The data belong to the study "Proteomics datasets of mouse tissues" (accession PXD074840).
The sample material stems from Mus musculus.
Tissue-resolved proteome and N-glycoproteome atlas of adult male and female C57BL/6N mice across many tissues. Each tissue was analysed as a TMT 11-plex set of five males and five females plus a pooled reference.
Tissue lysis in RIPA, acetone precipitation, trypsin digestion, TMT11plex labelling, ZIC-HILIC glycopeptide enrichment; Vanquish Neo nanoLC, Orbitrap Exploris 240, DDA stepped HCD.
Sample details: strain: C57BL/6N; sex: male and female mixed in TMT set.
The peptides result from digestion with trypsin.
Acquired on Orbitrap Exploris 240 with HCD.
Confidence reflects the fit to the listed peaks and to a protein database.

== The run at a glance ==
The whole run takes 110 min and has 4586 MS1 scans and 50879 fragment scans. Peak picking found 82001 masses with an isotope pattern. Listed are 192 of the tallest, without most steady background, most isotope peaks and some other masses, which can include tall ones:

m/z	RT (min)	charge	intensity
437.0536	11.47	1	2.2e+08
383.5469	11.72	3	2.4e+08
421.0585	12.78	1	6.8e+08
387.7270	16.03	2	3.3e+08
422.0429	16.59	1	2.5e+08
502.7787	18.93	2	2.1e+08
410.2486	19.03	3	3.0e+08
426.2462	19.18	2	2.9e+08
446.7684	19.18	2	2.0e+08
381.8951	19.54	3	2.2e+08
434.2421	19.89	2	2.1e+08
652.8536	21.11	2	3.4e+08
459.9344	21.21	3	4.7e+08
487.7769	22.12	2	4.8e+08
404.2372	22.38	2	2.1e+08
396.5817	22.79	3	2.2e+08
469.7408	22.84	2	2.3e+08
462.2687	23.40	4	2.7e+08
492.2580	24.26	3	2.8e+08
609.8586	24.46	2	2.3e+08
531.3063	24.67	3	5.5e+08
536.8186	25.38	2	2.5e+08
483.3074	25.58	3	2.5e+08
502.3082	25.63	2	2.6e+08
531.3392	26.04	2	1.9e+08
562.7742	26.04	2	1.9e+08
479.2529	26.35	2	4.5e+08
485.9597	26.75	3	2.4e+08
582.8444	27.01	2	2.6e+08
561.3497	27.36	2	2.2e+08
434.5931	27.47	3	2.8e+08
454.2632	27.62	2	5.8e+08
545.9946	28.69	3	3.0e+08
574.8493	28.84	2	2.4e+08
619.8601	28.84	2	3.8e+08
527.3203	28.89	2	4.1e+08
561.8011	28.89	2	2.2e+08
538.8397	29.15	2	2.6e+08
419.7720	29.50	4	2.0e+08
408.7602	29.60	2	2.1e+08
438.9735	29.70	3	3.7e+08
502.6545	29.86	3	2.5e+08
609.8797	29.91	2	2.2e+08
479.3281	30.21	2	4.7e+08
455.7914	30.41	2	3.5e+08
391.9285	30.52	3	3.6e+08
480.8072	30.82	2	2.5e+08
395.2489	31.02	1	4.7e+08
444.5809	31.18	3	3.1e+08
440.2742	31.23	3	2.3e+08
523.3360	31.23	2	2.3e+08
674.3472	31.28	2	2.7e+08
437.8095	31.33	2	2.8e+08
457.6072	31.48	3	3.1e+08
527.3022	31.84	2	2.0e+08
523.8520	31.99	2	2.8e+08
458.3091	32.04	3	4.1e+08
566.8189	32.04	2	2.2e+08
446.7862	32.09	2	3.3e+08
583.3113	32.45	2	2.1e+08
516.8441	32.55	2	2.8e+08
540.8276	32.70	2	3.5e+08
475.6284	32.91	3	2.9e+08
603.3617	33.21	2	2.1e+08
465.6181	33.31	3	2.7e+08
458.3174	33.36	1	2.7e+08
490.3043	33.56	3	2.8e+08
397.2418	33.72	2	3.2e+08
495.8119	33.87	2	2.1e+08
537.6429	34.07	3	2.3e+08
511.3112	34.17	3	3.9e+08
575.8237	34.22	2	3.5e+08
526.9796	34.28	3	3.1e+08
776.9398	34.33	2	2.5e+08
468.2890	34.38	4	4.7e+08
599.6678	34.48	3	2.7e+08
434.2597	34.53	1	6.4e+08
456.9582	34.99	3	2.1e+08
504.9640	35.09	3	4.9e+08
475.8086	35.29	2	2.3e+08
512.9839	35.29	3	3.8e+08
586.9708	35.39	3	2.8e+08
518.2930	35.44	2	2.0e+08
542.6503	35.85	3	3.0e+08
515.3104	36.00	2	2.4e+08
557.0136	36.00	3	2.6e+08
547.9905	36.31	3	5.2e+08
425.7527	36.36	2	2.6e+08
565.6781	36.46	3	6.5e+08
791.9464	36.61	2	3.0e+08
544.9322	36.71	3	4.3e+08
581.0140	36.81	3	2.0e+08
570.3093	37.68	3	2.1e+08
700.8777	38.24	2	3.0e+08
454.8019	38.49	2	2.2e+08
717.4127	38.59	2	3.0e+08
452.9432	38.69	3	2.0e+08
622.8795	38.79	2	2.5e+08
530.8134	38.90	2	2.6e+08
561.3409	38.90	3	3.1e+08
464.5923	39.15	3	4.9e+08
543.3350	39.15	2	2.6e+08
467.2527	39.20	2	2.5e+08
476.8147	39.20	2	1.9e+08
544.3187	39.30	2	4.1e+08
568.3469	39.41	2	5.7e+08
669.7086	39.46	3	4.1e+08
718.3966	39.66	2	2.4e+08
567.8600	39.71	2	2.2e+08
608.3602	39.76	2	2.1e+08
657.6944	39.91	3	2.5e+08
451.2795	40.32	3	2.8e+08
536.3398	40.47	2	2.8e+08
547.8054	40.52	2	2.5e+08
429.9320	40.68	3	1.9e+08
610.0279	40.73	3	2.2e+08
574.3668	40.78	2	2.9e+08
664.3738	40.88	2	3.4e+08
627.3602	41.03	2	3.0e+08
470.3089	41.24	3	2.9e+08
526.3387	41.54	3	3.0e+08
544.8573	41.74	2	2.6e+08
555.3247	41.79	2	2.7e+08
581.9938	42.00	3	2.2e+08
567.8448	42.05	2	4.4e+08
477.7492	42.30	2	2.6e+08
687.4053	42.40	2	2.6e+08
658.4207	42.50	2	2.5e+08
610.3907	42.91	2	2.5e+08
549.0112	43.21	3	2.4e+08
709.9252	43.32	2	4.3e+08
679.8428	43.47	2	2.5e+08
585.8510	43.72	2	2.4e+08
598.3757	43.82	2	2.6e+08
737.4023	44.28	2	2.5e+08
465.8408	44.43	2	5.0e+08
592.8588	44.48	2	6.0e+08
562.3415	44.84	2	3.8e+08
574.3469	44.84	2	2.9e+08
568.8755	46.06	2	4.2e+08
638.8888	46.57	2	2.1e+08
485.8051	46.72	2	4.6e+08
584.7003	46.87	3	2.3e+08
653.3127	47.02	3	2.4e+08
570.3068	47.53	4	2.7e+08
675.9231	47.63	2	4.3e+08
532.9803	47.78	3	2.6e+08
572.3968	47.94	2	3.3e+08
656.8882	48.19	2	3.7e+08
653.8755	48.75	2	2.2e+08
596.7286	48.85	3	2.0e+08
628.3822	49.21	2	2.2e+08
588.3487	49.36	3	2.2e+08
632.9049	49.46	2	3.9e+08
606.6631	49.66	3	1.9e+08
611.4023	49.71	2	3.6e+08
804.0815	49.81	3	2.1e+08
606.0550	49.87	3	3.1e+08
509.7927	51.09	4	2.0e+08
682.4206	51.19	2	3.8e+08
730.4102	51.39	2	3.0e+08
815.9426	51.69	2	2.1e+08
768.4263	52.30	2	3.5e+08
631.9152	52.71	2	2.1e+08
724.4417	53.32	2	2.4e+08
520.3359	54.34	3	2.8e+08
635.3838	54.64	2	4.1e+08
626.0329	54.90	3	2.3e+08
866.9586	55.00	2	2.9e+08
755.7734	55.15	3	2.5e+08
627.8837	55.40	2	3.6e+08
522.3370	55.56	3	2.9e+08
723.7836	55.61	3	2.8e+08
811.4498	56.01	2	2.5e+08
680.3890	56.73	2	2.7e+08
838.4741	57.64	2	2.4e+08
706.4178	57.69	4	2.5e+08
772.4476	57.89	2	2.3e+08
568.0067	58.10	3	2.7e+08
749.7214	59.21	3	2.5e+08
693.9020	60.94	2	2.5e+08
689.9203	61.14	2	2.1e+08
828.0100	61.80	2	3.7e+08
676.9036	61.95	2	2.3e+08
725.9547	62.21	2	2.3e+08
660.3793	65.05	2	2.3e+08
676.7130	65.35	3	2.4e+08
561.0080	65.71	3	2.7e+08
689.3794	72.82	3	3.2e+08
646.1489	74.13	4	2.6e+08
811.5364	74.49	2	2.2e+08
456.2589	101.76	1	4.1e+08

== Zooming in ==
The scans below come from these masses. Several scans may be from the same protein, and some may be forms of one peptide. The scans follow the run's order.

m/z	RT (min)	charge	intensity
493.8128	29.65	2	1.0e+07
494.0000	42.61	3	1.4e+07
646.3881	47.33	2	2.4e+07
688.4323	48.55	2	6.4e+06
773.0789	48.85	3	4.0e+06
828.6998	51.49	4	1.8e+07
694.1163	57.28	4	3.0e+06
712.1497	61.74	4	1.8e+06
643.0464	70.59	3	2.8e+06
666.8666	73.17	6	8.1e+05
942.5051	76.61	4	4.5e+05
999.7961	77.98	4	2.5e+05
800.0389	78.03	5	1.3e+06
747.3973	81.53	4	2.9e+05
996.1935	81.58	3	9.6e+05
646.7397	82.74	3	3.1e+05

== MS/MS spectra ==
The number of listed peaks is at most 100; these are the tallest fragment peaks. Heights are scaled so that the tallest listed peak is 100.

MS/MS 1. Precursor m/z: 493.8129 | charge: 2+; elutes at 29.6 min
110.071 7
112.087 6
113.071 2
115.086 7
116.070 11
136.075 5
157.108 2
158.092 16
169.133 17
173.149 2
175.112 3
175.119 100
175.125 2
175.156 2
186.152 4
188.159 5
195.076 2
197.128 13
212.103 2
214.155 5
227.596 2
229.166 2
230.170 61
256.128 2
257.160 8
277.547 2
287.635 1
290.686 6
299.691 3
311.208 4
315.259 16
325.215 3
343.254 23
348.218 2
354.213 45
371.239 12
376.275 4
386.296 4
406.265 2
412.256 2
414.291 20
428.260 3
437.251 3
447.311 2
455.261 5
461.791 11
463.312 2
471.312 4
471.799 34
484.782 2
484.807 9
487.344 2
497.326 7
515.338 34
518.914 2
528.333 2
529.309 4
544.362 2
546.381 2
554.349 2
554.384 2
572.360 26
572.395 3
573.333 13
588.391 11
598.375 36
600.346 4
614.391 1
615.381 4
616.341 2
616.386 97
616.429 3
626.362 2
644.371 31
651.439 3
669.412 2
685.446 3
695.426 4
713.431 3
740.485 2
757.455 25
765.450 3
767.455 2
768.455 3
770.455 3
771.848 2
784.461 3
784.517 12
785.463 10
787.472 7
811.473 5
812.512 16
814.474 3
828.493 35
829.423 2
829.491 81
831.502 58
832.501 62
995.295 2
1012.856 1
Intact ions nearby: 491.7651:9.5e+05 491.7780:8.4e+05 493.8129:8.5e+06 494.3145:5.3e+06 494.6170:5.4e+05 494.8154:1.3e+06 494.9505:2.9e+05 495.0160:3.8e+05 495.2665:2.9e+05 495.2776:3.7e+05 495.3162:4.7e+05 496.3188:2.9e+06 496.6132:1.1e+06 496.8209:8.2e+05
Candidates, best first:
1. (tmt)-LATTPVR | 0.99
Source protein: Dimethylglycine dehydrogenase, mitochondrial (Dmgdh, Q9DBT9)
Fragment ions: 175.119 is y1, 616.386 is b4, 230.170 is cleaved tag, 354.213 is y3-NH3, 598.375 is b4-H2O, 515.338 is b3, 644.371 is y6, 343.254 is b1, 414.291 is b2, 169.133 is int PV-CO, 158.092 is y1-NH3, 812.512 is b6, 315.259 is a1, 197.128 is int PV, 573.333 is y5, 784.517 is a6, 371.239 is y3, 588.391 is a4, 484.807 is p-H2O²⁺, 257.160 is y2-NH3, 497.326 is b3-H2O, 112.087 is R-NH3 immonium, 455.261 is y4-NH3, 386.296 is a2, 695.426 is b5-H2O, 685.446 is a5, 713.431 is b5, 487.344 is a3, 157.108 is y1-H2O, 626.362 is y6-H2O

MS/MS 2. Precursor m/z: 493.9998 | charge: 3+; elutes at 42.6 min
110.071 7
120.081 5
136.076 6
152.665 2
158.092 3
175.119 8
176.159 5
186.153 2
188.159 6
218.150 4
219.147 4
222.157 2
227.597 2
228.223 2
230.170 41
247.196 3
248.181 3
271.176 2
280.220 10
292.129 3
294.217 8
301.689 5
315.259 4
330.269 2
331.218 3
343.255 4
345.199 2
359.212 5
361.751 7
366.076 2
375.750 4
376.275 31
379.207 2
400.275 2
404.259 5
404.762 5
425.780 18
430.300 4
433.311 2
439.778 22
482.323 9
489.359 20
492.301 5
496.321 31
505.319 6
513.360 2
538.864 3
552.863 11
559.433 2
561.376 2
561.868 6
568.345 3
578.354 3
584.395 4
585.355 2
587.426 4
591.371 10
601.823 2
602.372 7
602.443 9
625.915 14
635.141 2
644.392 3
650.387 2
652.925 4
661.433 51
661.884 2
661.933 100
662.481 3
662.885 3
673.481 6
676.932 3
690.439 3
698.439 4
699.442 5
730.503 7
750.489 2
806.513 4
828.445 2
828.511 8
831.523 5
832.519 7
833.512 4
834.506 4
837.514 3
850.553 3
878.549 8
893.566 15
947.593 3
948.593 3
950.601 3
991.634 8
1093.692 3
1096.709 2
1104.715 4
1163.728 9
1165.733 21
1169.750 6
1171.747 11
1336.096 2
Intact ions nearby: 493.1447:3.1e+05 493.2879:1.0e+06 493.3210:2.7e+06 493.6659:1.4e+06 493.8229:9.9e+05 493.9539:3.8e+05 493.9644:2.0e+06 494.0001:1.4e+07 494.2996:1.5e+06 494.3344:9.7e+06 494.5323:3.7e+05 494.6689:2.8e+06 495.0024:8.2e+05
Candidates, best first:
1. (tmt)-K(tmt)YGALLK(tmt) | 0.99
Source protein: Dimethylglycine dehydrogenase, mitochondrial (Dmgdh, Q9DBT9)
Fragment ions: 230.170 is cleaved tag, 496.321 is b5²⁺, 376.275 is y1, 439.778 is b4²⁺, 489.359 is y2, 893.566 is y6, 552.863 is b6²⁺, 602.443 is y3, 294.217 is b1²⁺, 878.549 is b4, 991.634 is b5, 730.503 is y5, 136.076 is Y immonium, 673.481 is y4, 404.762 is b3²⁺ isotope, 404.259 is b3²⁺, 375.750 is b2²⁺, 1104.715 is b6, 587.426 is b1, 292.129 is int YGA, 850.553 is a4, 750.489 is b2, 559.433 is a1

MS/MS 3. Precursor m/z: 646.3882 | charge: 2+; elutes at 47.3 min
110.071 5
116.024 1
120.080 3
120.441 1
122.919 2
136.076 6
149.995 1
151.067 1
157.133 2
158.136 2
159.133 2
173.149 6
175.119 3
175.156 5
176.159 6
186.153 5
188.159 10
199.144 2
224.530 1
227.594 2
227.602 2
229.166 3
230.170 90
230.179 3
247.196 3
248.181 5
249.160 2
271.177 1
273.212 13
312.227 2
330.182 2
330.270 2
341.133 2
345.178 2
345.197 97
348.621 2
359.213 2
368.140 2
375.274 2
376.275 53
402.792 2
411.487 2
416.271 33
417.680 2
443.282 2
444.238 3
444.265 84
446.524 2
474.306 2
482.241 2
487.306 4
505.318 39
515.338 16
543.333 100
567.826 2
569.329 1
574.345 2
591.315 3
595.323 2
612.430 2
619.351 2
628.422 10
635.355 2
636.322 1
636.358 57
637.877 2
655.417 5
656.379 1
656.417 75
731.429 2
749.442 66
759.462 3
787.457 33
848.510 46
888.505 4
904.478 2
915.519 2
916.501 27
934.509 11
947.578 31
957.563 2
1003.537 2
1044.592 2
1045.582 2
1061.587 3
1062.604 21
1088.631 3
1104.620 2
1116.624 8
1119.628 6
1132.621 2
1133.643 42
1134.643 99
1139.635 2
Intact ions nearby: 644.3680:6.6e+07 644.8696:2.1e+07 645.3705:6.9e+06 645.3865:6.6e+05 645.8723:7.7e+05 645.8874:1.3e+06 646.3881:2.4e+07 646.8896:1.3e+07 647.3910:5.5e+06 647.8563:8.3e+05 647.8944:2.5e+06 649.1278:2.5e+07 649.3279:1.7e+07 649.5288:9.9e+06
Candidates, best first:
1. (tmt)-DVVLMEK(tmt) | 0.99
Source protein: Dimethylglycine dehydrogenase, mitochondrial (Dmgdh, Q9DBT9)
Fragment ions: 543.333 is b3, 345.197 is b1, 230.170 is cleaved tag, 444.265 is b2, 656.417 is b4, 749.442 is y4, 636.358 is y3, 376.275 is y1, 848.510 is y5, 505.318 is y2, 416.271 is a2, 787.457 is b5, 947.578 is y6, 916.501 is b6, 515.338 is a3, 628.422 is a4, 888.505 is a6, 487.306 is y2-H2O, 759.462 is a5, 199.144 is int VV, 312.227 is int VVL, 731.429 is y4-H2O, 637.877 is p-NH3²⁺

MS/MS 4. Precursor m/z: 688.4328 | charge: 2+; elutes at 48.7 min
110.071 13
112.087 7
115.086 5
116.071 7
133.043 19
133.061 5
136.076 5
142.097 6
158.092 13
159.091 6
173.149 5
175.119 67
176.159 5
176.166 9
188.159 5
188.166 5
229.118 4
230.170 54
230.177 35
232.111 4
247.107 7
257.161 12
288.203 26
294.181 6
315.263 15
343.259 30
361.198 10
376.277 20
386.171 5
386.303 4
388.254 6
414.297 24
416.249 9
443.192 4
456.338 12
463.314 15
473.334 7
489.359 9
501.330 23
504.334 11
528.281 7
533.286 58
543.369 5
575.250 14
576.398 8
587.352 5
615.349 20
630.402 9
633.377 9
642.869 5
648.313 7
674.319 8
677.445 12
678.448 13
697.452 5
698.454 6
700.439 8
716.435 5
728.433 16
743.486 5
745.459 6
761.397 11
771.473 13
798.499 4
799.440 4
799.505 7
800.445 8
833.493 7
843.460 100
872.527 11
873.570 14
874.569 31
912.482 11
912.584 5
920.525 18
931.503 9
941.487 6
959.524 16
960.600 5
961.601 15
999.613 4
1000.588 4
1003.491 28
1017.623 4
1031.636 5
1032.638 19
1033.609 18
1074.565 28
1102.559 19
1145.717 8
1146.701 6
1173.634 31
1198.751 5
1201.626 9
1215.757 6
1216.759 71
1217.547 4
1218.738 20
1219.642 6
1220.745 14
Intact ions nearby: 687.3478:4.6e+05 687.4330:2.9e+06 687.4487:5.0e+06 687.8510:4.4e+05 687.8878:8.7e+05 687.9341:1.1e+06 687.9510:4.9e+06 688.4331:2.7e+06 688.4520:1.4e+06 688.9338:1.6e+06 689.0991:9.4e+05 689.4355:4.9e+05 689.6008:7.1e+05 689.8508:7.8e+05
Candidates, best first:
1. (tmt)-IISSIEQK(tmt) | 0.90
Source protein: 14-3-3 protein epsilon (Ywhae, P62259)
Fragment ions: 230.170 is cleaved tag, 376.277 is y1, 1033.609 is y7, 920.525 is y6, 315.263 is a1, 456.338 is b2, 504.334 is y2, 872.527 is b6, 630.402 is b4, 633.377 is y3, 833.493 is y5, 543.369 is b3, 743.486 is b5, 1000.588 is b7

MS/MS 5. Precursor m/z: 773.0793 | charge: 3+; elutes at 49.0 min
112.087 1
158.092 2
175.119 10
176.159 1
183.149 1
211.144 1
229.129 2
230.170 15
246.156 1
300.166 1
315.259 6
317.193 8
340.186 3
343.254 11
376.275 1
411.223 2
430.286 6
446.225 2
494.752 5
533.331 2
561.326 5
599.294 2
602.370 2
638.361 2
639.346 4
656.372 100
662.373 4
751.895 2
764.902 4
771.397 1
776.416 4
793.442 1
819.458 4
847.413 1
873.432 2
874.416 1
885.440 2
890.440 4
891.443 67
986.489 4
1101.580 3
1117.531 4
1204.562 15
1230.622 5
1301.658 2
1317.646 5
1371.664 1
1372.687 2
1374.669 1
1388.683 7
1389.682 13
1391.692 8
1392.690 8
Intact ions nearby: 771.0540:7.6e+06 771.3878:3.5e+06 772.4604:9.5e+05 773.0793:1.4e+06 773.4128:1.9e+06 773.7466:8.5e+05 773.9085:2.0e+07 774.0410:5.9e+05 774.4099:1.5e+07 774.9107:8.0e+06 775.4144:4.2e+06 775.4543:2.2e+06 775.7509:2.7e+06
Candidates, best first:
1. (tmt)-TNWHATEQYIIEPEK(tmt) | 0.60
2. (tmt)-LSMM(ox)AARPGSRPGSRWRR | 0.05
Source protein: Dimethylglycine dehydrogenase, mitochondrial (Dmgdh, Q9DBT9), if the peptide is right
Fragment ions (best match): 230.170 is cleaved tag, 411.223 is b5-H2O²⁺, 602.370 is y3, 599.294 is b8²⁺, 376.275 is y1
Apparently also in the isolation window: (tmt)-LSMTNDPLEAAR/2 at m/z 773.91, with 175.119 is y1, 246.156 is y2, 317.193 is y3, 430.286 is b2, 561.326 is b3, 656.372 is y6, 662.373 is b4, 771.397 is y7, 776.416 is b5, 885.440 is y8, 891.443 is b6, 986.489 is y9, 1101.580 is b8, 1117.531 is y10, 1204.562 is y11, 1230.622 is b9, 1301.658 is b10

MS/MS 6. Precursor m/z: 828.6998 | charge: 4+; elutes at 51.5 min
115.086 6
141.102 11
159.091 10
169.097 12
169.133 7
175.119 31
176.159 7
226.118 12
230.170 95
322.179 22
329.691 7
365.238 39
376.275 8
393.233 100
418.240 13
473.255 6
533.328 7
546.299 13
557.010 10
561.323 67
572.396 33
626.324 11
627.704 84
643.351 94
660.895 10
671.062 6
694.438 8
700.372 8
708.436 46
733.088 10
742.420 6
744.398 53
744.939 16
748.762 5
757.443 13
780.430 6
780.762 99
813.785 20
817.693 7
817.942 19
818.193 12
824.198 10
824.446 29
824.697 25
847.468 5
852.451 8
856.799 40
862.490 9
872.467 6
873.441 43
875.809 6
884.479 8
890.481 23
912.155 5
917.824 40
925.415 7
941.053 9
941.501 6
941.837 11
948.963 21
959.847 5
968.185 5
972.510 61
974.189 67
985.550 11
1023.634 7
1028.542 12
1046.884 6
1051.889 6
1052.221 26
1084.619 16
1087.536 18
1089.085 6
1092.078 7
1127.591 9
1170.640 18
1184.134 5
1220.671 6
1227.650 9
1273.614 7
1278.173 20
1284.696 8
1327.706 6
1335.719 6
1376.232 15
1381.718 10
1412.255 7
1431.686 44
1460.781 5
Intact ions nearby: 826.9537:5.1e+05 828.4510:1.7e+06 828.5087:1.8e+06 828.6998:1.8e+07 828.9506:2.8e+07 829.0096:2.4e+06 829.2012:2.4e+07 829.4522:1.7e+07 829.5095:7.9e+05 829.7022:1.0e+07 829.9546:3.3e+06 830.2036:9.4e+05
Candidates, best first:
1. (tmt)-YPAPVTSLK(tmt)PRPDGTWDVETPQGSVR | 0.99
Source protein: Dimethylglycine dehydrogenase, mitochondrial (Dmgdh, Q9DBT9)
Fragment ions: 393.233 is b1, 780.762 is b17³⁺, 230.170 is cleaved tag, 643.351 is y6, 627.704 is b13³⁺, 561.323 is b3, 972.510 is y9, 744.398 is y7, 708.436 is b9²⁺, 1431.686 is y13, 873.441 is y8, 856.799 is b19³⁺, 917.824 is y23³⁺, 365.238 is a1, 175.119 is y1, 824.446 is p-NH3⁴⁺, 824.697 is p-NH3⁴⁺ isotope, 890.481 is b20³⁺, 322.179 is y6²⁺, 948.963 is y17²⁺, 1278.173 is y21²⁺, 813.785 is b18³⁺, 1170.640 is b17²⁺, 1087.536 is y10, 1376.232 is y23²⁺, 418.240 is y4, 546.299 is y5, 757.443 is b5, 169.097 is int PA, 226.118 is int PQ, 141.102 is int PA-CO, 626.324 is y6-NH3, 941.837 is y24³⁺ isotope, 557.010 is b11³⁺, 824.198 is p-H2O⁴⁺, 159.091 is W immonium, 941.053 is b13²⁺, 1127.591 is y18²⁺, 1227.650 is y20²⁺, 1284.696 is b19²⁺, 852.451 is y21³⁺, 1273.614 is y11, 533.328 is a3, 1327.706 is y22²⁺, 742.420 is b16³⁺, 941.501 is y24³⁺, 1184.134 is y19²⁺

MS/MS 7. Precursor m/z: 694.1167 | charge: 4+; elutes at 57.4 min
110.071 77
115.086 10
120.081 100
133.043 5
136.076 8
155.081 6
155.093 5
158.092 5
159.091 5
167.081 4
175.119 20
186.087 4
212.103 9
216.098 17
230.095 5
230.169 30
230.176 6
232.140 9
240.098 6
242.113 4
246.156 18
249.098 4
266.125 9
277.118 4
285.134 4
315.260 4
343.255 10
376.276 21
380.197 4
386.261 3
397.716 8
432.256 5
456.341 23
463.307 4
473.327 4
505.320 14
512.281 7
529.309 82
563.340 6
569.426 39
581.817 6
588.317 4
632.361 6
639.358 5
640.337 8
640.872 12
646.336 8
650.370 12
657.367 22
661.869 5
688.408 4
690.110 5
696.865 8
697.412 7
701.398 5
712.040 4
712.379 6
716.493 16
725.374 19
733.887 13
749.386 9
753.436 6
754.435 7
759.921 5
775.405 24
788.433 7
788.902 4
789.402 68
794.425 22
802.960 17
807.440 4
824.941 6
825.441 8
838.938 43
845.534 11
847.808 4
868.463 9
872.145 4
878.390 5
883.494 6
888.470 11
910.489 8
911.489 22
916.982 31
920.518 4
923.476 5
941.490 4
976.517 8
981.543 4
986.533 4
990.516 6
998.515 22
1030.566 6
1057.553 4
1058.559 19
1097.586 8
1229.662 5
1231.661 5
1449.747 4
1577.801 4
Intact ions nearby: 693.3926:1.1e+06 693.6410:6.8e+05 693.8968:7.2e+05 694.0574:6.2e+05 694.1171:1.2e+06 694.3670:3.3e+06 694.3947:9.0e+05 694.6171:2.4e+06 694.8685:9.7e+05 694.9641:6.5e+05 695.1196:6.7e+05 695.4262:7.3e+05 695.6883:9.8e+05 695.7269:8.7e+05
Candidates, best first:
1. (tmt)-LYERLEEETGQVVGFHQPGSIR | 0.99
Source protein: Dimethylglycine dehydrogenase, mitochondrial (Dmgdh, Q9DBT9)
Fragment ions: 120.081 is F immonium, 529.309 is y5, 110.071 is H immonium, 789.402 is b11²⁺, 838.938 is b12²⁺, 916.982 is b14²⁺, 230.169 is cleaved tag, 657.367 is y6, 794.425 is y7, 998.515 is y9, 175.119 is y1, 725.374 is b10²⁺, 888.470 is b13²⁺, 343.255 is b1, 266.125 is int HQ, 640.337 is y6-NH3, 1097.586 is y10, 397.716 is y7²⁺, 646.336 is b8²⁺, 136.076 is Y immonium, 696.865 is b9²⁺, 512.281 is y5-NH3, 581.817 is b7²⁺, 990.516 is b15²⁺, 155.081 is int PG, 432.256 is y4, 639.358 is y6-H2O, 923.476 is y8-H2O, 158.092 is y1-NH3, 941.490 is y8, 285.134 is int FH, 186.087 is int GQ, 1577.801 is b11, 242.113 is int PGS, 1449.747 is b10, 315.260 is a1

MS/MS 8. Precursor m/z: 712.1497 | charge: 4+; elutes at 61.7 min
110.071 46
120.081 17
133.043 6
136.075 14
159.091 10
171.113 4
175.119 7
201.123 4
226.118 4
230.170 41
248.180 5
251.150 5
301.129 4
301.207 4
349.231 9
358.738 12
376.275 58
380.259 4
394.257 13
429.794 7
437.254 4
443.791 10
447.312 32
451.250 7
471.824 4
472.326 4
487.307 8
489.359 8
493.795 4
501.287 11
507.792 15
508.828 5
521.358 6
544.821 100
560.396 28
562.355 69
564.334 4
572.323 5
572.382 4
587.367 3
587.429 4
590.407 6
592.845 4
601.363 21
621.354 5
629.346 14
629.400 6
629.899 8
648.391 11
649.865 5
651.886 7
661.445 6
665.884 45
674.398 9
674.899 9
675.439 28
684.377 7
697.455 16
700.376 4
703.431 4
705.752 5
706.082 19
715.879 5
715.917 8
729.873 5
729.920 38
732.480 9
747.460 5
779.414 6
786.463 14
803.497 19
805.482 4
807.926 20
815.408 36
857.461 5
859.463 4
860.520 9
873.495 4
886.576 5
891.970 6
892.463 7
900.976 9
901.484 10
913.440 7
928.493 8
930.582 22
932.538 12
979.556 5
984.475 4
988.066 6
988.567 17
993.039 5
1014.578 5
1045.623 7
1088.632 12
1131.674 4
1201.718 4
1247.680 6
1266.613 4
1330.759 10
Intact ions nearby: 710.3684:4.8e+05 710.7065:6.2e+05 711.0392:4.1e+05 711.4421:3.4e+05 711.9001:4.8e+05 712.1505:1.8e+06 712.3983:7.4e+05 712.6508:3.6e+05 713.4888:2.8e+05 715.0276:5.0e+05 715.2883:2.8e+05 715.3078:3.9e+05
Candidates, best first:
1. (tmt)-DRAETVIIGGGC(cam)VGVSLAYHLAK(tmt) selected as M+1 | 0.99
Source protein: Dimethylglycine dehydrogenase, mitochondrial (Dmgdh, Q9DBT9)
Fragment ions: 376.275 is y1, 110.071 is H immonium, 230.170 is cleaved tag, 447.312 is y2, 560.396 is y3, 807.926 is b14²⁺, 697.455 is y4, 507.792 is b7²⁺, 136.075 is Y immonium, 901.484 is b6, 860.520 is y5, 349.231 is y4²⁺, 900.976 is b16²⁺, 892.463 is b16-NH3²⁺, 451.250 is b6²⁺, 133.043 is C(cam) immonium, 891.970 is b16-H2O²⁺, 779.414 is b13²⁺, 649.865 is b11²⁺, 1014.578 is b7, 857.461 is b15²⁺, 251.150 is b2²⁺, 993.039 is b18²⁺, 621.354 is b10²⁺, 1131.674 is y8, 564.334 is b8²⁺, 859.463 is y15²⁺, 592.845 is b9²⁺, 873.495 is a6

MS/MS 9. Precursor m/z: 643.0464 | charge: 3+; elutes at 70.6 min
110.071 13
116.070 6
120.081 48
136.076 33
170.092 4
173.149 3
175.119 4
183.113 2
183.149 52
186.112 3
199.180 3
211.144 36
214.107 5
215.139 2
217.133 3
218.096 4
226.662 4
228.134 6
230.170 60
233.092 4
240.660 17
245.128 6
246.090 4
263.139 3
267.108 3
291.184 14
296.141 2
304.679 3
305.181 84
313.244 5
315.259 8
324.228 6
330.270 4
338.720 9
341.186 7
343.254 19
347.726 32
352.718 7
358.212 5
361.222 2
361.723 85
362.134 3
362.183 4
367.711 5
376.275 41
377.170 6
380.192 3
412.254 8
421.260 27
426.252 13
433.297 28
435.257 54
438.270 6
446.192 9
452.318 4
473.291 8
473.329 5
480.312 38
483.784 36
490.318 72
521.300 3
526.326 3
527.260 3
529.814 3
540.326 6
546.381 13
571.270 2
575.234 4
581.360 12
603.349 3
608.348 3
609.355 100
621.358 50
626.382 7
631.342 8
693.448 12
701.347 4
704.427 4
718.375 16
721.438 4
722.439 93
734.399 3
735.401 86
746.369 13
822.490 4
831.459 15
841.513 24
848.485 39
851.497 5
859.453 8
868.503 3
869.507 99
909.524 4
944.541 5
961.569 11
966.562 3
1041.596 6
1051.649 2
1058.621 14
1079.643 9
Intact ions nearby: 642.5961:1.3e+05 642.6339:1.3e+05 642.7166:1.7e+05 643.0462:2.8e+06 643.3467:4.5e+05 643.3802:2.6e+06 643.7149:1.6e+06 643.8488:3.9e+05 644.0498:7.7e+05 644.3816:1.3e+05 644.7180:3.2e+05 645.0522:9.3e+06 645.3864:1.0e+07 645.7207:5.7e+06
Candidates, best first:
1. (tmt)-IHELFPLLNMNK(tmt) | 0.99
Source protein: Dimethylglycine dehydrogenase, mitochondrial (Dmgdh, Q9DBT9)
Fragment ions: 609.355 is b3, 869.507 is b5, 722.439 is b4, 735.401 is y4, 361.723 is b4²⁺, 305.181 is b3²⁺, 490.318 is y2, 230.170 is cleaved tag, 435.257 is b5²⁺, 183.149 is int PL-CO, 621.358 is y3, 120.081 is F immonium, 376.275 is y1, 848.485 is y5, 480.312 is b2, 483.784 is b6²⁺, 211.144 is int PL, 841.513 is a5, 343.254 is b1, 240.660 is b2²⁺, 718.375 is y4-NH3, 831.459 is y5-NH3, 1058.621 is y7, 110.071 is H immonium, 426.252 is b5-H2O²⁺, 581.360 is a3, 961.569 is y6, 1079.643 is b7, 473.291 is y2-NH3, 315.259 is a1, 352.718 is b4-H2O²⁺, 438.270 is int PLLN, 228.134 is int LN, 1041.596 is y7-NH3, 540.326 is b7²⁺, 245.128 is int FP, 324.228 is int PLL, 944.541 is y6-NH3, 851.497 is b5-H2O, 358.212 is int LFP, 452.318 is a2, 362.183 is int HEL-H2O, 246.090 is int NM, 704.427 is b4-H2O, 218.096 is int NM-CO, 267.108 is int HE, 521.300 is y7-NH3²⁺, 966.562 is b6, 217.133 is int FP-CO, 527.260 is int HELF, 603.349 is y8²⁺, 529.814 is y7²⁺, 380.192 is int HEL, 1051.649 is a7

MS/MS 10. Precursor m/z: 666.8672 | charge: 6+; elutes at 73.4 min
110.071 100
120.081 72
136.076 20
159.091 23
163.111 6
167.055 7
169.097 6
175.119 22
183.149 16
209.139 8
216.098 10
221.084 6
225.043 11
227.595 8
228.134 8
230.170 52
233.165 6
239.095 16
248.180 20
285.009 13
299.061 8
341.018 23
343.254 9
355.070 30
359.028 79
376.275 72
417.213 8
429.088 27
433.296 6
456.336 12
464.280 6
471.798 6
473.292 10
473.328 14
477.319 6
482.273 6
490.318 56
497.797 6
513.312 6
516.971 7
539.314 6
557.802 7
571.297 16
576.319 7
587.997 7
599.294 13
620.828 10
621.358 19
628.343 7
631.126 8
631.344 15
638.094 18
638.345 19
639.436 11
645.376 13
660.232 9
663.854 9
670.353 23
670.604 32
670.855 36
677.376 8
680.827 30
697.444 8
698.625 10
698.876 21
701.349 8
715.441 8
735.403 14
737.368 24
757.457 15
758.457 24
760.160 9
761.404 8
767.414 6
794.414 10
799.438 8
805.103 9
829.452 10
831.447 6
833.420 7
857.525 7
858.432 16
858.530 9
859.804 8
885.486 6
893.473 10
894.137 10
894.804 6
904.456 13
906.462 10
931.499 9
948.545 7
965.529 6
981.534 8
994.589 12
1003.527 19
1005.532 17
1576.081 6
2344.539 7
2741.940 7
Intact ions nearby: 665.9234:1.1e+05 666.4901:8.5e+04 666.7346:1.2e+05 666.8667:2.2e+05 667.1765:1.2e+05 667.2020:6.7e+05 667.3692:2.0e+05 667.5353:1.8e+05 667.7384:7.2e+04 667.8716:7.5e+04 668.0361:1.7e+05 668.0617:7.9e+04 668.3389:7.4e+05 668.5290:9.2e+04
Against scan 9, the neutral mass is about 2069.04 Da heavier. Recurring here: scan 9's y1, y2, y3 and y4.
Candidates, best first:
1. (tmt)-TNWHATEQYIIEPEK(tmt)IHELFPLLNMNK(tmt) | 0.90
Source protein: Dimethylglycine dehydrogenase, mitochondrial (Dmgdh, Q9DBT9)
Fragment ions: 110.071 is H immonium, 376.275 is y1, 120.081 is F immonium, 490.318 is y2, 230.170 is cleaved tag, 680.827 is b9²⁺, 737.368 is b10²⁺, 159.091 is W immonium, 136.076 is Y immonium, 621.358 is y3, 858.432 is b12²⁺, 631.344 is b3, 735.403 is y4, 599.294 is b8²⁺, 893.473 is b18³⁺, 473.292 is y2-NH3, 697.444 is int PEK(tmt)I
Apparently also in the isolation window: (tmt)-SSTAQEAVHVIAGLLDR/3 at m/z 666.04, with 175.119 is y1, 576.319 is b4, 757.457 is y7, 833.420 is b6, 904.456 is b7, 1003.527 is b8

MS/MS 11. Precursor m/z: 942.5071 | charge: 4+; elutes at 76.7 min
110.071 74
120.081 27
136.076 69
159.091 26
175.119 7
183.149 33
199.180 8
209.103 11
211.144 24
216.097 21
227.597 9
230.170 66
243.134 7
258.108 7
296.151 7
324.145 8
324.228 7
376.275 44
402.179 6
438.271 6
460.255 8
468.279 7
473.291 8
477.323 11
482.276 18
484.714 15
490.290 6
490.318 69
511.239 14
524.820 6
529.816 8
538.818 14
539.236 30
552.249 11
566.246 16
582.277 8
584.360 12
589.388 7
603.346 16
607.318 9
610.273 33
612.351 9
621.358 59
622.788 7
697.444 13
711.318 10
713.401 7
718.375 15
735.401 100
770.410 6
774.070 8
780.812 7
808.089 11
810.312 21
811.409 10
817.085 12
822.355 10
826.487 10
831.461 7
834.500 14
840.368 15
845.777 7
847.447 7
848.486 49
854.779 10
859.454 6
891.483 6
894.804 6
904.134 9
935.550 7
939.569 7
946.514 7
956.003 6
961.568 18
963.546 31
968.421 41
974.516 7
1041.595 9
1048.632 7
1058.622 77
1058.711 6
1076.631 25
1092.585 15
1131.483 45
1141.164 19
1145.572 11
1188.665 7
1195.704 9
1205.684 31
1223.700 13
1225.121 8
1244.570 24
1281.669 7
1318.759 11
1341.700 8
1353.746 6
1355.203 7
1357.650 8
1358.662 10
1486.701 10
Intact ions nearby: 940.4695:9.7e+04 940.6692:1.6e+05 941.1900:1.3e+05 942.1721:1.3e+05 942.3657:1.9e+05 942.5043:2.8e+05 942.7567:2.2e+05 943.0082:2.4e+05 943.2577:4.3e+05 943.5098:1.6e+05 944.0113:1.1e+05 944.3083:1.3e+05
Against scan 10, the neutral mass is about 229.16 Da lighter. Recurring here: that scan's y1, y2, y3 and y4. Shifted by that mass, divided by the ion's charge: scan 10's b3 to 402.179, b8²⁺ to 484.714, b9²⁺ to 566.246, b10²⁺ to 622.788, b18³⁺ to 817.085.
Candidates, best first:
1. TNWHATEQYIIEPEK(tmt)IHELFPLLNMNK(tmt) | 0.99
Source protein: Dimethylglycine dehydrogenase, mitochondrial (Dmgdh, Q9DBT9)
Fragment ions: 735.401 is y4, 1058.622 is y7, 110.071 is H immonium, 136.076 is Y immonium, 490.318 is y2, 230.170 is cleaved tag, 621.358 is y3, 848.486 is y5, 1131.483 is b9, 376.275 is y1, 968.421 is b8, 183.149 is int PL-CO, 610.273 is b5, 963.546 is int PEK(tmt)IHE, 1205.684 is y8, 539.236 is b4, 120.081 is F immonium, 159.091 is W immonium, 1244.570 is b10, 211.144 is int PL, 216.097 is b2, 1141.164 is y15²⁺, 961.568 is y6, 603.346 is y8²⁺, 566.246 is b9²⁺, 840.368 is b7, 484.714 is b8²⁺, 718.375 is y4-NH3, 511.239 is a4, 834.500 is int PEK(tmt)IH, 697.444 is int PEK(tmt)I, 817.085 is b18³⁺, 584.360 is int PEK(tmt), 209.103 is int HA, 854.779 is b19³⁺, 711.318 is b6, 1358.662 is b11 isotope, 822.355 is b7-H2O, 1486.701 is b12, 1041.595 is y7-NH3, 473.291 is y2-NH3, 582.277 is a5, 1225.121 is b18²⁺, 324.145 is int WH, 1357.650 is b11, 529.816 is y7²⁺, 774.070 is b17³⁺, 713.401 is int EPEK(tmt), 1281.669 is b19²⁺, 296.151 is int WH-CO, 622.788 is b10²⁺, 324.228 is int PLL, 831.461 is y5-NH3, 258.108 is int EQ, 243.134 is int IE, 1355.203 is b20²⁺, 1188.665 is y8-NH3, 402.179 is b3, 438.271 is int PLLN

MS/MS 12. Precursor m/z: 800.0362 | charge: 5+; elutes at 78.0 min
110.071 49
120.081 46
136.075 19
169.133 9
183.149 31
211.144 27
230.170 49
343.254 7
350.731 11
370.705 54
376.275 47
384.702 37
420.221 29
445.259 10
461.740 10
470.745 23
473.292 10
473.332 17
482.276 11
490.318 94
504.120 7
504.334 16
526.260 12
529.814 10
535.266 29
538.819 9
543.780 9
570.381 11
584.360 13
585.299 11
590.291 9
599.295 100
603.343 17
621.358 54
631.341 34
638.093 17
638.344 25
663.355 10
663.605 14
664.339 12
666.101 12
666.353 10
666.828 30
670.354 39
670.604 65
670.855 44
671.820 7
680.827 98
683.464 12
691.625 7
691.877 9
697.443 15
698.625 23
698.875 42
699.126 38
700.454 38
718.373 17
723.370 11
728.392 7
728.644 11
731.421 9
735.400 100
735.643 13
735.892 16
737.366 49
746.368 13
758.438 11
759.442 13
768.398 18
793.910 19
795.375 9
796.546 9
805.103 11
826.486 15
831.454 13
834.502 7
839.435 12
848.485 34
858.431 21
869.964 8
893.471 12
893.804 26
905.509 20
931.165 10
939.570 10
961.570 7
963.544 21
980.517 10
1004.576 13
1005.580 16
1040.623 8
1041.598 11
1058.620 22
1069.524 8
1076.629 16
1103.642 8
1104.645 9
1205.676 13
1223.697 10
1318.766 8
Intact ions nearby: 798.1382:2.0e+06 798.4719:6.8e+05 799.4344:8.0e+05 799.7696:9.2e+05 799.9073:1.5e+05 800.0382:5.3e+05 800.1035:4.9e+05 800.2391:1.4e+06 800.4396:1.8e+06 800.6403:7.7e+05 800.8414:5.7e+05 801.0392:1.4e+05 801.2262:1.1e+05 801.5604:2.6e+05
The same neutral mass as scan 10, in a different charge state, but 5 min later. The peaks in common include that scan's b9²⁺, b10²⁺, b12²⁺, b18³⁺, y1, y2, y3 and y4.
Candidates, best first:
1. (tmt)-TNWHATEQYIIEPEK(tmt)IHELFPLLNMNK(tmt) | 0.99
Source protein: Dimethylglycine dehydrogenase, mitochondrial (Dmgdh, Q9DBT9)
Fragment ions: 735.400 is y4, 599.295 is b8²⁺, 680.827 is b9²⁺, 490.318 is y2, 621.358 is y3, 737.366 is b10²⁺, 230.170 is cleaved tag, 110.071 is H immonium, 376.275 is y1, 120.081 is F immonium, 384.702 is b4²⁺, 631.341 is b3, 848.485 is y5, 183.149 is int PL-CO, 535.266 is b7²⁺, 420.221 is b5²⁺, 211.144 is int PL, 893.804 is b18³⁺ isotope, 470.745 is b6²⁺, 1058.620 is y7, 858.431 is b12²⁺, 963.544 is int PEK(tmt)IHE, 136.075 is Y immonium, 793.910 is b11²⁺, 768.398 is b4, 603.343 is y8²⁺, 718.373 is y4-NH3, 697.443 is int PEK(tmt)I, 584.360 is int PEK(tmt), 831.454 is y5-NH3, 526.260 is b7-H2O²⁺, 893.471 is b18³⁺, 839.435 is b5, 1041.598 is y7-NH3, 529.814 is y7²⁺, 931.165 is b19³⁺, 473.292 is y2-NH3, 445.259 is b2, 461.740 is b6-H2O²⁺, 590.291 is b8-H2O²⁺, 1318.766 is y9, 1069.524 is b7, 671.820 is b9-H2O²⁺, 961.570 is y6, 834.502 is int PEK(tmt)IH

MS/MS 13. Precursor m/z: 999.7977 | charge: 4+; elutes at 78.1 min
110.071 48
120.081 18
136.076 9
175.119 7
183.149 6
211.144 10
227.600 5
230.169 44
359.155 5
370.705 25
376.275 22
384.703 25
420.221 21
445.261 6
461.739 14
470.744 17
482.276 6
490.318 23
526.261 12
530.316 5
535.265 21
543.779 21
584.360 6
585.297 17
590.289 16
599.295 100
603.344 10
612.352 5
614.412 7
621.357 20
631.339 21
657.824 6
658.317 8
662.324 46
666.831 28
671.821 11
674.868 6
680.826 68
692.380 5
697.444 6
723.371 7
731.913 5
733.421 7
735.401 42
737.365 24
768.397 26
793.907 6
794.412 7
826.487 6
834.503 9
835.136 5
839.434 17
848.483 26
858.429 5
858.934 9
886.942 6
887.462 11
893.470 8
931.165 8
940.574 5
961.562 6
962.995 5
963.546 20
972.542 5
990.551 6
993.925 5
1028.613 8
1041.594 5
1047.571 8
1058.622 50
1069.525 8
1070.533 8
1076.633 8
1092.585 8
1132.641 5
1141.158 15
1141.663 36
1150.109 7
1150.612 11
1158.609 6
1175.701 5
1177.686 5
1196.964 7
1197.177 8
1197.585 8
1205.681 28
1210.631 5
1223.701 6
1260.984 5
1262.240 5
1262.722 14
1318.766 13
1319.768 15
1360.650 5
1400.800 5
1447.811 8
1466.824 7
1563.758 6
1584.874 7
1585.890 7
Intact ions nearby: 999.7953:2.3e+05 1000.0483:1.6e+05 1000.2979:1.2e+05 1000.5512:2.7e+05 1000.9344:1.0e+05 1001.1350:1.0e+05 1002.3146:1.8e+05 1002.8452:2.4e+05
The same neutral mass as scan 10, in a different charge state, but 5 min later. Shared peaks include scan 10's b9²⁺, b10²⁺, b12²⁺, b18³⁺, y1, y2, y3 and y4.
Candidates, best first:
1. (tmt)-TNWHATEQYIIEPEK(tmt)IHELFPLLNMNK(tmt) | 0.99
Source protein: Dimethylglycine dehydrogenase, mitochondrial (Dmgdh, Q9DBT9)
Fragment ions: 599.295 is b8²⁺, 680.826 is b9²⁺, 1058.622 is y7, 110.071 is H immonium, 230.169 is cleaved tag, 735.401 is y4, 1141.663 is y15²⁺ isotope, 1205.681 is y8, 768.397 is b4, 848.483 is y5, 384.703 is b4²⁺, 737.365 is b10²⁺, 490.318 is y2, 376.275 is y1, 631.339 is b3, 420.221 is b5²⁺, 535.265 is b7²⁺, 621.357 is y3, 963.546 is int PEK(tmt)IHE, 120.081 is F immonium, 470.744 is b6²⁺, 839.434 is b5, 590.289 is b8-H2O²⁺, 1141.158 is y15²⁺, 1319.768 is y9 isotope, 461.739 is b6-H2O²⁺, 1318.766 is y9, 526.261 is b7-H2O²⁺, 671.821 is b9-H2O²⁺, 1150.612 is b15²⁺ isotope, 211.144 is int PL, 603.344 is y8²⁺, 136.076 is Y immonium, 858.934 is b12²⁺ isotope, 834.503 is int PEK(tmt)IH, 1197.585 is b8, 1070.533 is b7 isotope, 1197.177 is y16-NH3²⁺, 931.165 is b19³⁺, 1447.811 is y10, 893.470 is b18³⁺, 1069.525 is b7, 1585.890 is y11 isotope, 794.412 is b11²⁺ isotope, 1584.874 is y11, 1150.109 is b15²⁺, 961.562 is y6, 793.907 is b11²⁺, 445.261 is b2, 584.360 is int PEK(tmt), 183.149 is int PL-CO, 697.444 is int PEK(tmt)I, 359.155 is int TEQ, 1132.641 is y15-NH3²⁺, 1360.650 is b9, 1041.594 is y7-NH3, 858.429 is b12²⁺

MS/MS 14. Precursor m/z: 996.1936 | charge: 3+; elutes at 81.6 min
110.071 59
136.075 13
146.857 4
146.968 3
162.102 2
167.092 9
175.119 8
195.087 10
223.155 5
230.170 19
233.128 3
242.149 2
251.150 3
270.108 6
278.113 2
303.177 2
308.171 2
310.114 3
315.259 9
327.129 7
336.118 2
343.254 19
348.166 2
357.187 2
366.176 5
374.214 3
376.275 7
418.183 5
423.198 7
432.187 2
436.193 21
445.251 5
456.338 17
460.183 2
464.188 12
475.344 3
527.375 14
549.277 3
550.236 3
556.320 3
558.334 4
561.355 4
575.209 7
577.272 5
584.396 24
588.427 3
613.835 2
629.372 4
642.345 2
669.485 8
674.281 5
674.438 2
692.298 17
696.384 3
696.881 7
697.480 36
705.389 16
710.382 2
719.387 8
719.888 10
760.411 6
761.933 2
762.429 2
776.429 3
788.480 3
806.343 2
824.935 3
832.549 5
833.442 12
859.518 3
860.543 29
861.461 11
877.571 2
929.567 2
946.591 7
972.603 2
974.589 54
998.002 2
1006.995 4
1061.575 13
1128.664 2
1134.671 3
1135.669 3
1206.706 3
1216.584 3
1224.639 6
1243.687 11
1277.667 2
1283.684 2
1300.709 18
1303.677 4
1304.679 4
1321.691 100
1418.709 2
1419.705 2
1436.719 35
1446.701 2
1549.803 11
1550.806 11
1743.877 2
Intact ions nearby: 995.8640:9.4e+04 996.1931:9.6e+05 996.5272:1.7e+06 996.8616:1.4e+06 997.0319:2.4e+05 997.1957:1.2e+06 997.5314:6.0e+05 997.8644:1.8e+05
Candidates, best first:
1. (tmt)-ILAGLYNPGDGHIDPYSLTMALAAGAR | 0.99
Source protein: Dimethylglycine dehydrogenase, mitochondrial (Dmgdh, Q9DBT9)
Fragment ions: 1321.691 is y13, 110.071 is H immonium, 974.589 is b7, 697.480 is b5, 1436.719 is y14, 860.543 is b6, 584.396 is b4, 343.254 is b1, 230.170 is cleaved tag, 1300.709 is b11, 456.338 is b2, 527.375 is b3, 1061.575 is y11, 136.075 is Y immonium, 464.188 is int PGDGH, 833.442 is b14²⁺, 1243.687 is b10, 1550.806 is y15 isotope, 861.461 is y9, 1549.803 is y15, 719.888 is b12²⁺ isotope, 195.087 is int GH, 167.092 is int GH-CO, 315.259 is a1, 669.485 is a5, 719.387 is b12²⁺, 175.119 is y1, 327.129 is int PGDG, 423.198 is int DGHI, 946.591 is a7, 270.108 is int PGD, 760.411 is y8, 1224.639 is y12, 366.176 is int HID, 832.549 is a6, 223.155 is int HI-CO, 445.251 is y5, 577.272 is int PGDGHI, 629.372 is y7, 558.334 is y6, 1006.995 is y20²⁺, 1304.679 is y13-H2O isotope, 1303.677 is y13-H2O, 310.114 is int DGH, 824.935 is b14-NH3²⁺, 374.214 is y4, 251.150 is int HI, 308.171 is int GHI, 1743.877 is y17, 432.187 is int YNPG, 278.113 is int YN, 242.149 is int LAG, 1419.705 is y14-H2O isotope, 998.002 is b17-H2O²⁺, 1128.664 is b9, 710.382 is b12-H2O²⁺, 303.177 is y3, 357.187 is y4-NH3, 1418.709 is y14-H2O, 1283.684 is b11-NH3

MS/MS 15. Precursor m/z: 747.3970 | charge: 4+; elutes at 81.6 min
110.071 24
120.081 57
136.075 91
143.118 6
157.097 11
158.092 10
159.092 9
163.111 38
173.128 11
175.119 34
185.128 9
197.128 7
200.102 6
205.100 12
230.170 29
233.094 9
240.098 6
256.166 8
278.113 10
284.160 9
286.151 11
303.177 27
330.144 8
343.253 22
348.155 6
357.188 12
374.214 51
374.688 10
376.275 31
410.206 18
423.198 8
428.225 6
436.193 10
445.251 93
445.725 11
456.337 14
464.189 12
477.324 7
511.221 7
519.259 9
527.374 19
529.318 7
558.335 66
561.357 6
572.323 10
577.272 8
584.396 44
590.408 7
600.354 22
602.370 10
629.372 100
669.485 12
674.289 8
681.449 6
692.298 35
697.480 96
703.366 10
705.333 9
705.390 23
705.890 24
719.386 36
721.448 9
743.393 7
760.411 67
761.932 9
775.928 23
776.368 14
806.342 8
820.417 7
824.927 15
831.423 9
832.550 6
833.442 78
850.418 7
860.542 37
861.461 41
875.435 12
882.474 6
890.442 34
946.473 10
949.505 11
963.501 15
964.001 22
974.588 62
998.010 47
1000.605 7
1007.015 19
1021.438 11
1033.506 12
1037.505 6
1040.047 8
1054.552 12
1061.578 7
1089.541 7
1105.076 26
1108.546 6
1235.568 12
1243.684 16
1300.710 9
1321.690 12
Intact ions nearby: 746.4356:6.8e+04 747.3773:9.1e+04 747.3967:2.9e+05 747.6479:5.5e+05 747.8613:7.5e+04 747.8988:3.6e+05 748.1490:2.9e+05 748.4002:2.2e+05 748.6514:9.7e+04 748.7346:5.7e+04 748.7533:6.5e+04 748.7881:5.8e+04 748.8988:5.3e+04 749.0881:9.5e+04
The same neutral mass as scan 14, at another charge and at about the same time. Recurring here: scan 14's y4, y5, y6, y7, y8, y9, y11 and y13.
Candidates, best first:
1. (tmt)-ILAGLYNPGDGHIDPYSLTMALAAGAR | 0.99
Source protein: Dimethylglycine dehydrogenase, mitochondrial (Dmgdh, Q9DBT9)
Fragment ions: 629.372 is y7, 697.480 is b5, 445.251 is y5, 136.075 is Y immonium, 833.442 is b14²⁺, 760.411 is y8, 558.335 is y6, 974.588 is b7, 374.214 is y4, 998.010 is b17-H2O²⁺, 584.396 is b4, 861.461 is y9, 860.542 is b6, 719.386 is b12²⁺, 175.119 is y1, 230.170 is cleaved tag, 303.177 is y3, 1105.076 is b19-H2O²⁺, 110.071 is H immonium, 775.928 is b13²⁺, 964.001 is b16²⁺ isotope, 343.253 is b1, 527.374 is b3, 1007.015 is b17²⁺, 1243.684 is b10, 963.501 is b16²⁺, 824.927 is b14-NH3²⁺, 456.337 is b2, 669.485 is a5, 1321.690 is y13, 1054.552 is b18-H2O²⁺, 357.188 is y4-NH3, 205.100 is int TM-CO, 464.189 is int PGDGH, 286.151 is y3-NH3, 278.113 is int YN, 158.092 is y1-NH3, 1300.710 is b11, 185.128 is int LA, 233.094 is int TM, 577.272 is int PGDGHI, 256.166 is int ALA, 330.144 is int PYS-H2O, 423.198 is int DGHI, 1061.578 is y11, 200.102 is int AAG, 832.550 is a6, 428.225 is y5-NH3, 348.155 is int PYS

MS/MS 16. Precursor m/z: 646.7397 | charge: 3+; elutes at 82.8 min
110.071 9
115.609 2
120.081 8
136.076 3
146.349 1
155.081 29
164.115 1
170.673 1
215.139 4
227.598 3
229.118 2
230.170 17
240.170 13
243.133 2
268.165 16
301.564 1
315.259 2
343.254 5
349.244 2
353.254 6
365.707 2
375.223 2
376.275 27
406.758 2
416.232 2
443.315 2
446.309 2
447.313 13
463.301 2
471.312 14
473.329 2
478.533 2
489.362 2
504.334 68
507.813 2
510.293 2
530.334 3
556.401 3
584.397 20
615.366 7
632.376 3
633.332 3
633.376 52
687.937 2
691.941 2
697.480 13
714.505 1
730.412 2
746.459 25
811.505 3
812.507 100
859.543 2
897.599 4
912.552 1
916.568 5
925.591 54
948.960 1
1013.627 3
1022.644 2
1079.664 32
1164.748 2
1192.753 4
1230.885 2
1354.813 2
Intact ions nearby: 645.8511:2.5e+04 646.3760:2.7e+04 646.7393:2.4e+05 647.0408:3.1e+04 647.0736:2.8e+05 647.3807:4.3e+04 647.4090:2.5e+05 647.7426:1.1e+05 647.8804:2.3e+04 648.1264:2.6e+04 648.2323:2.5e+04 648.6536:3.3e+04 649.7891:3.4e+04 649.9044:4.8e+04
Candidates, best first:
1. (tmt)-IQLLDLPGIIEGAK(tmt) | 0.99
Source protein: Developmentally-regulated GTP-binding protein 1 (Drg1, P32233)
Fragment ions: 812.507 is b5, 504.334 is y3, 925.591 is b6, 633.376 is y4, 1079.664 is b8, 155.081 is int PG, 376.275 is y1, 746.459 is y5, 584.397 is b3, 230.170 is cleaved tag, 268.165 is int LPG, 471.312 is b2, 697.480 is b4, 447.313 is y2, 615.366 is y4-H2O, 343.254 is b1, 916.568 is y7, 215.139 is int IE-CO, 1192.753 is b9, 897.599 is a6, 556.401 is a3, 1013.627 is y8, 1022.644 is b7, 510.293 is int PGIIE, 229.118 is int LD, 243.133 is int IE, 315.259 is a1, 443.315 is a2, 859.543 is y6, 1354.813 is y11, 1164.748 is a9

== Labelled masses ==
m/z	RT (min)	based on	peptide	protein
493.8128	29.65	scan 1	(tmt)-LATTPVR	Dmgdh
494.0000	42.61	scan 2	(tmt)-K(tmt)YGALLK(tmt)	Dmgdh
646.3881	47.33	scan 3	(tmt)-DVVLMEK(tmt)	Dmgdh
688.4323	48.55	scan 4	(tmt)-IISSIEQK(tmt)	Ywhae
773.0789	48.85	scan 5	(tmt)-TNWHATEQYIIEPEK(tmt) (uncertain)	Dmgdh, if the peptide is right
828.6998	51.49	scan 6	(tmt)-YPAPVTSLK(tmt)PRPDGTWDVETPQGSVR	Dmgdh
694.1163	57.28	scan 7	(tmt)-LYERLEEETGQVVGFHQPGSIR	Dmgdh
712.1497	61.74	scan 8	(tmt)-DRAETVIIGGGC(cam)VGVSLAYHLAK(tmt) selected as M+1	Dmgdh
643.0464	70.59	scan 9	(tmt)-IHELFPLLNMNK(tmt)	Dmgdh
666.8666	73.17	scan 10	(tmt)-TNWHATEQYIIEPEK(tmt)IHELFPLLNMNK(tmt)	Dmgdh
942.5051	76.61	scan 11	TNWHATEQYIIEPEK(tmt)IHELFPLLNMNK(tmt)	Dmgdh
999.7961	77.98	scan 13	(tmt)-TNWHATEQYIIEPEK(tmt)IHELFPLLNMNK(tmt)	Dmgdh
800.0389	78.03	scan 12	(tmt)-TNWHATEQYIIEPEK(tmt)IHELFPLLNMNK(tmt)	Dmgdh
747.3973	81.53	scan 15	(tmt)-ILAGLYNPGDGHIDPYSLTMALAAGAR	Dmgdh
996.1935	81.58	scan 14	(tmt)-ILAGLYNPGDGHIDPYSLTMALAAGAR	Dmgdh
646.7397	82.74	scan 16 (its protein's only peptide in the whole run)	(tmt)-IQLLDLPGIIEGAK(tmt)	Drg1 (rests on one peptide)

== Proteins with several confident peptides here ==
- Scans 1, 2, 3, 6, 7, 8, 9, 10, 11, 12, 13, 14 and 15: 9 peptides of Dimethylglycine dehydrogenase, mitochondrial (Dmgdh, Q9DBT9). These scans cover residues 41-63, 68-74, 108-136 and 147-233 of its 869 residues. Scan 5 may belong here too.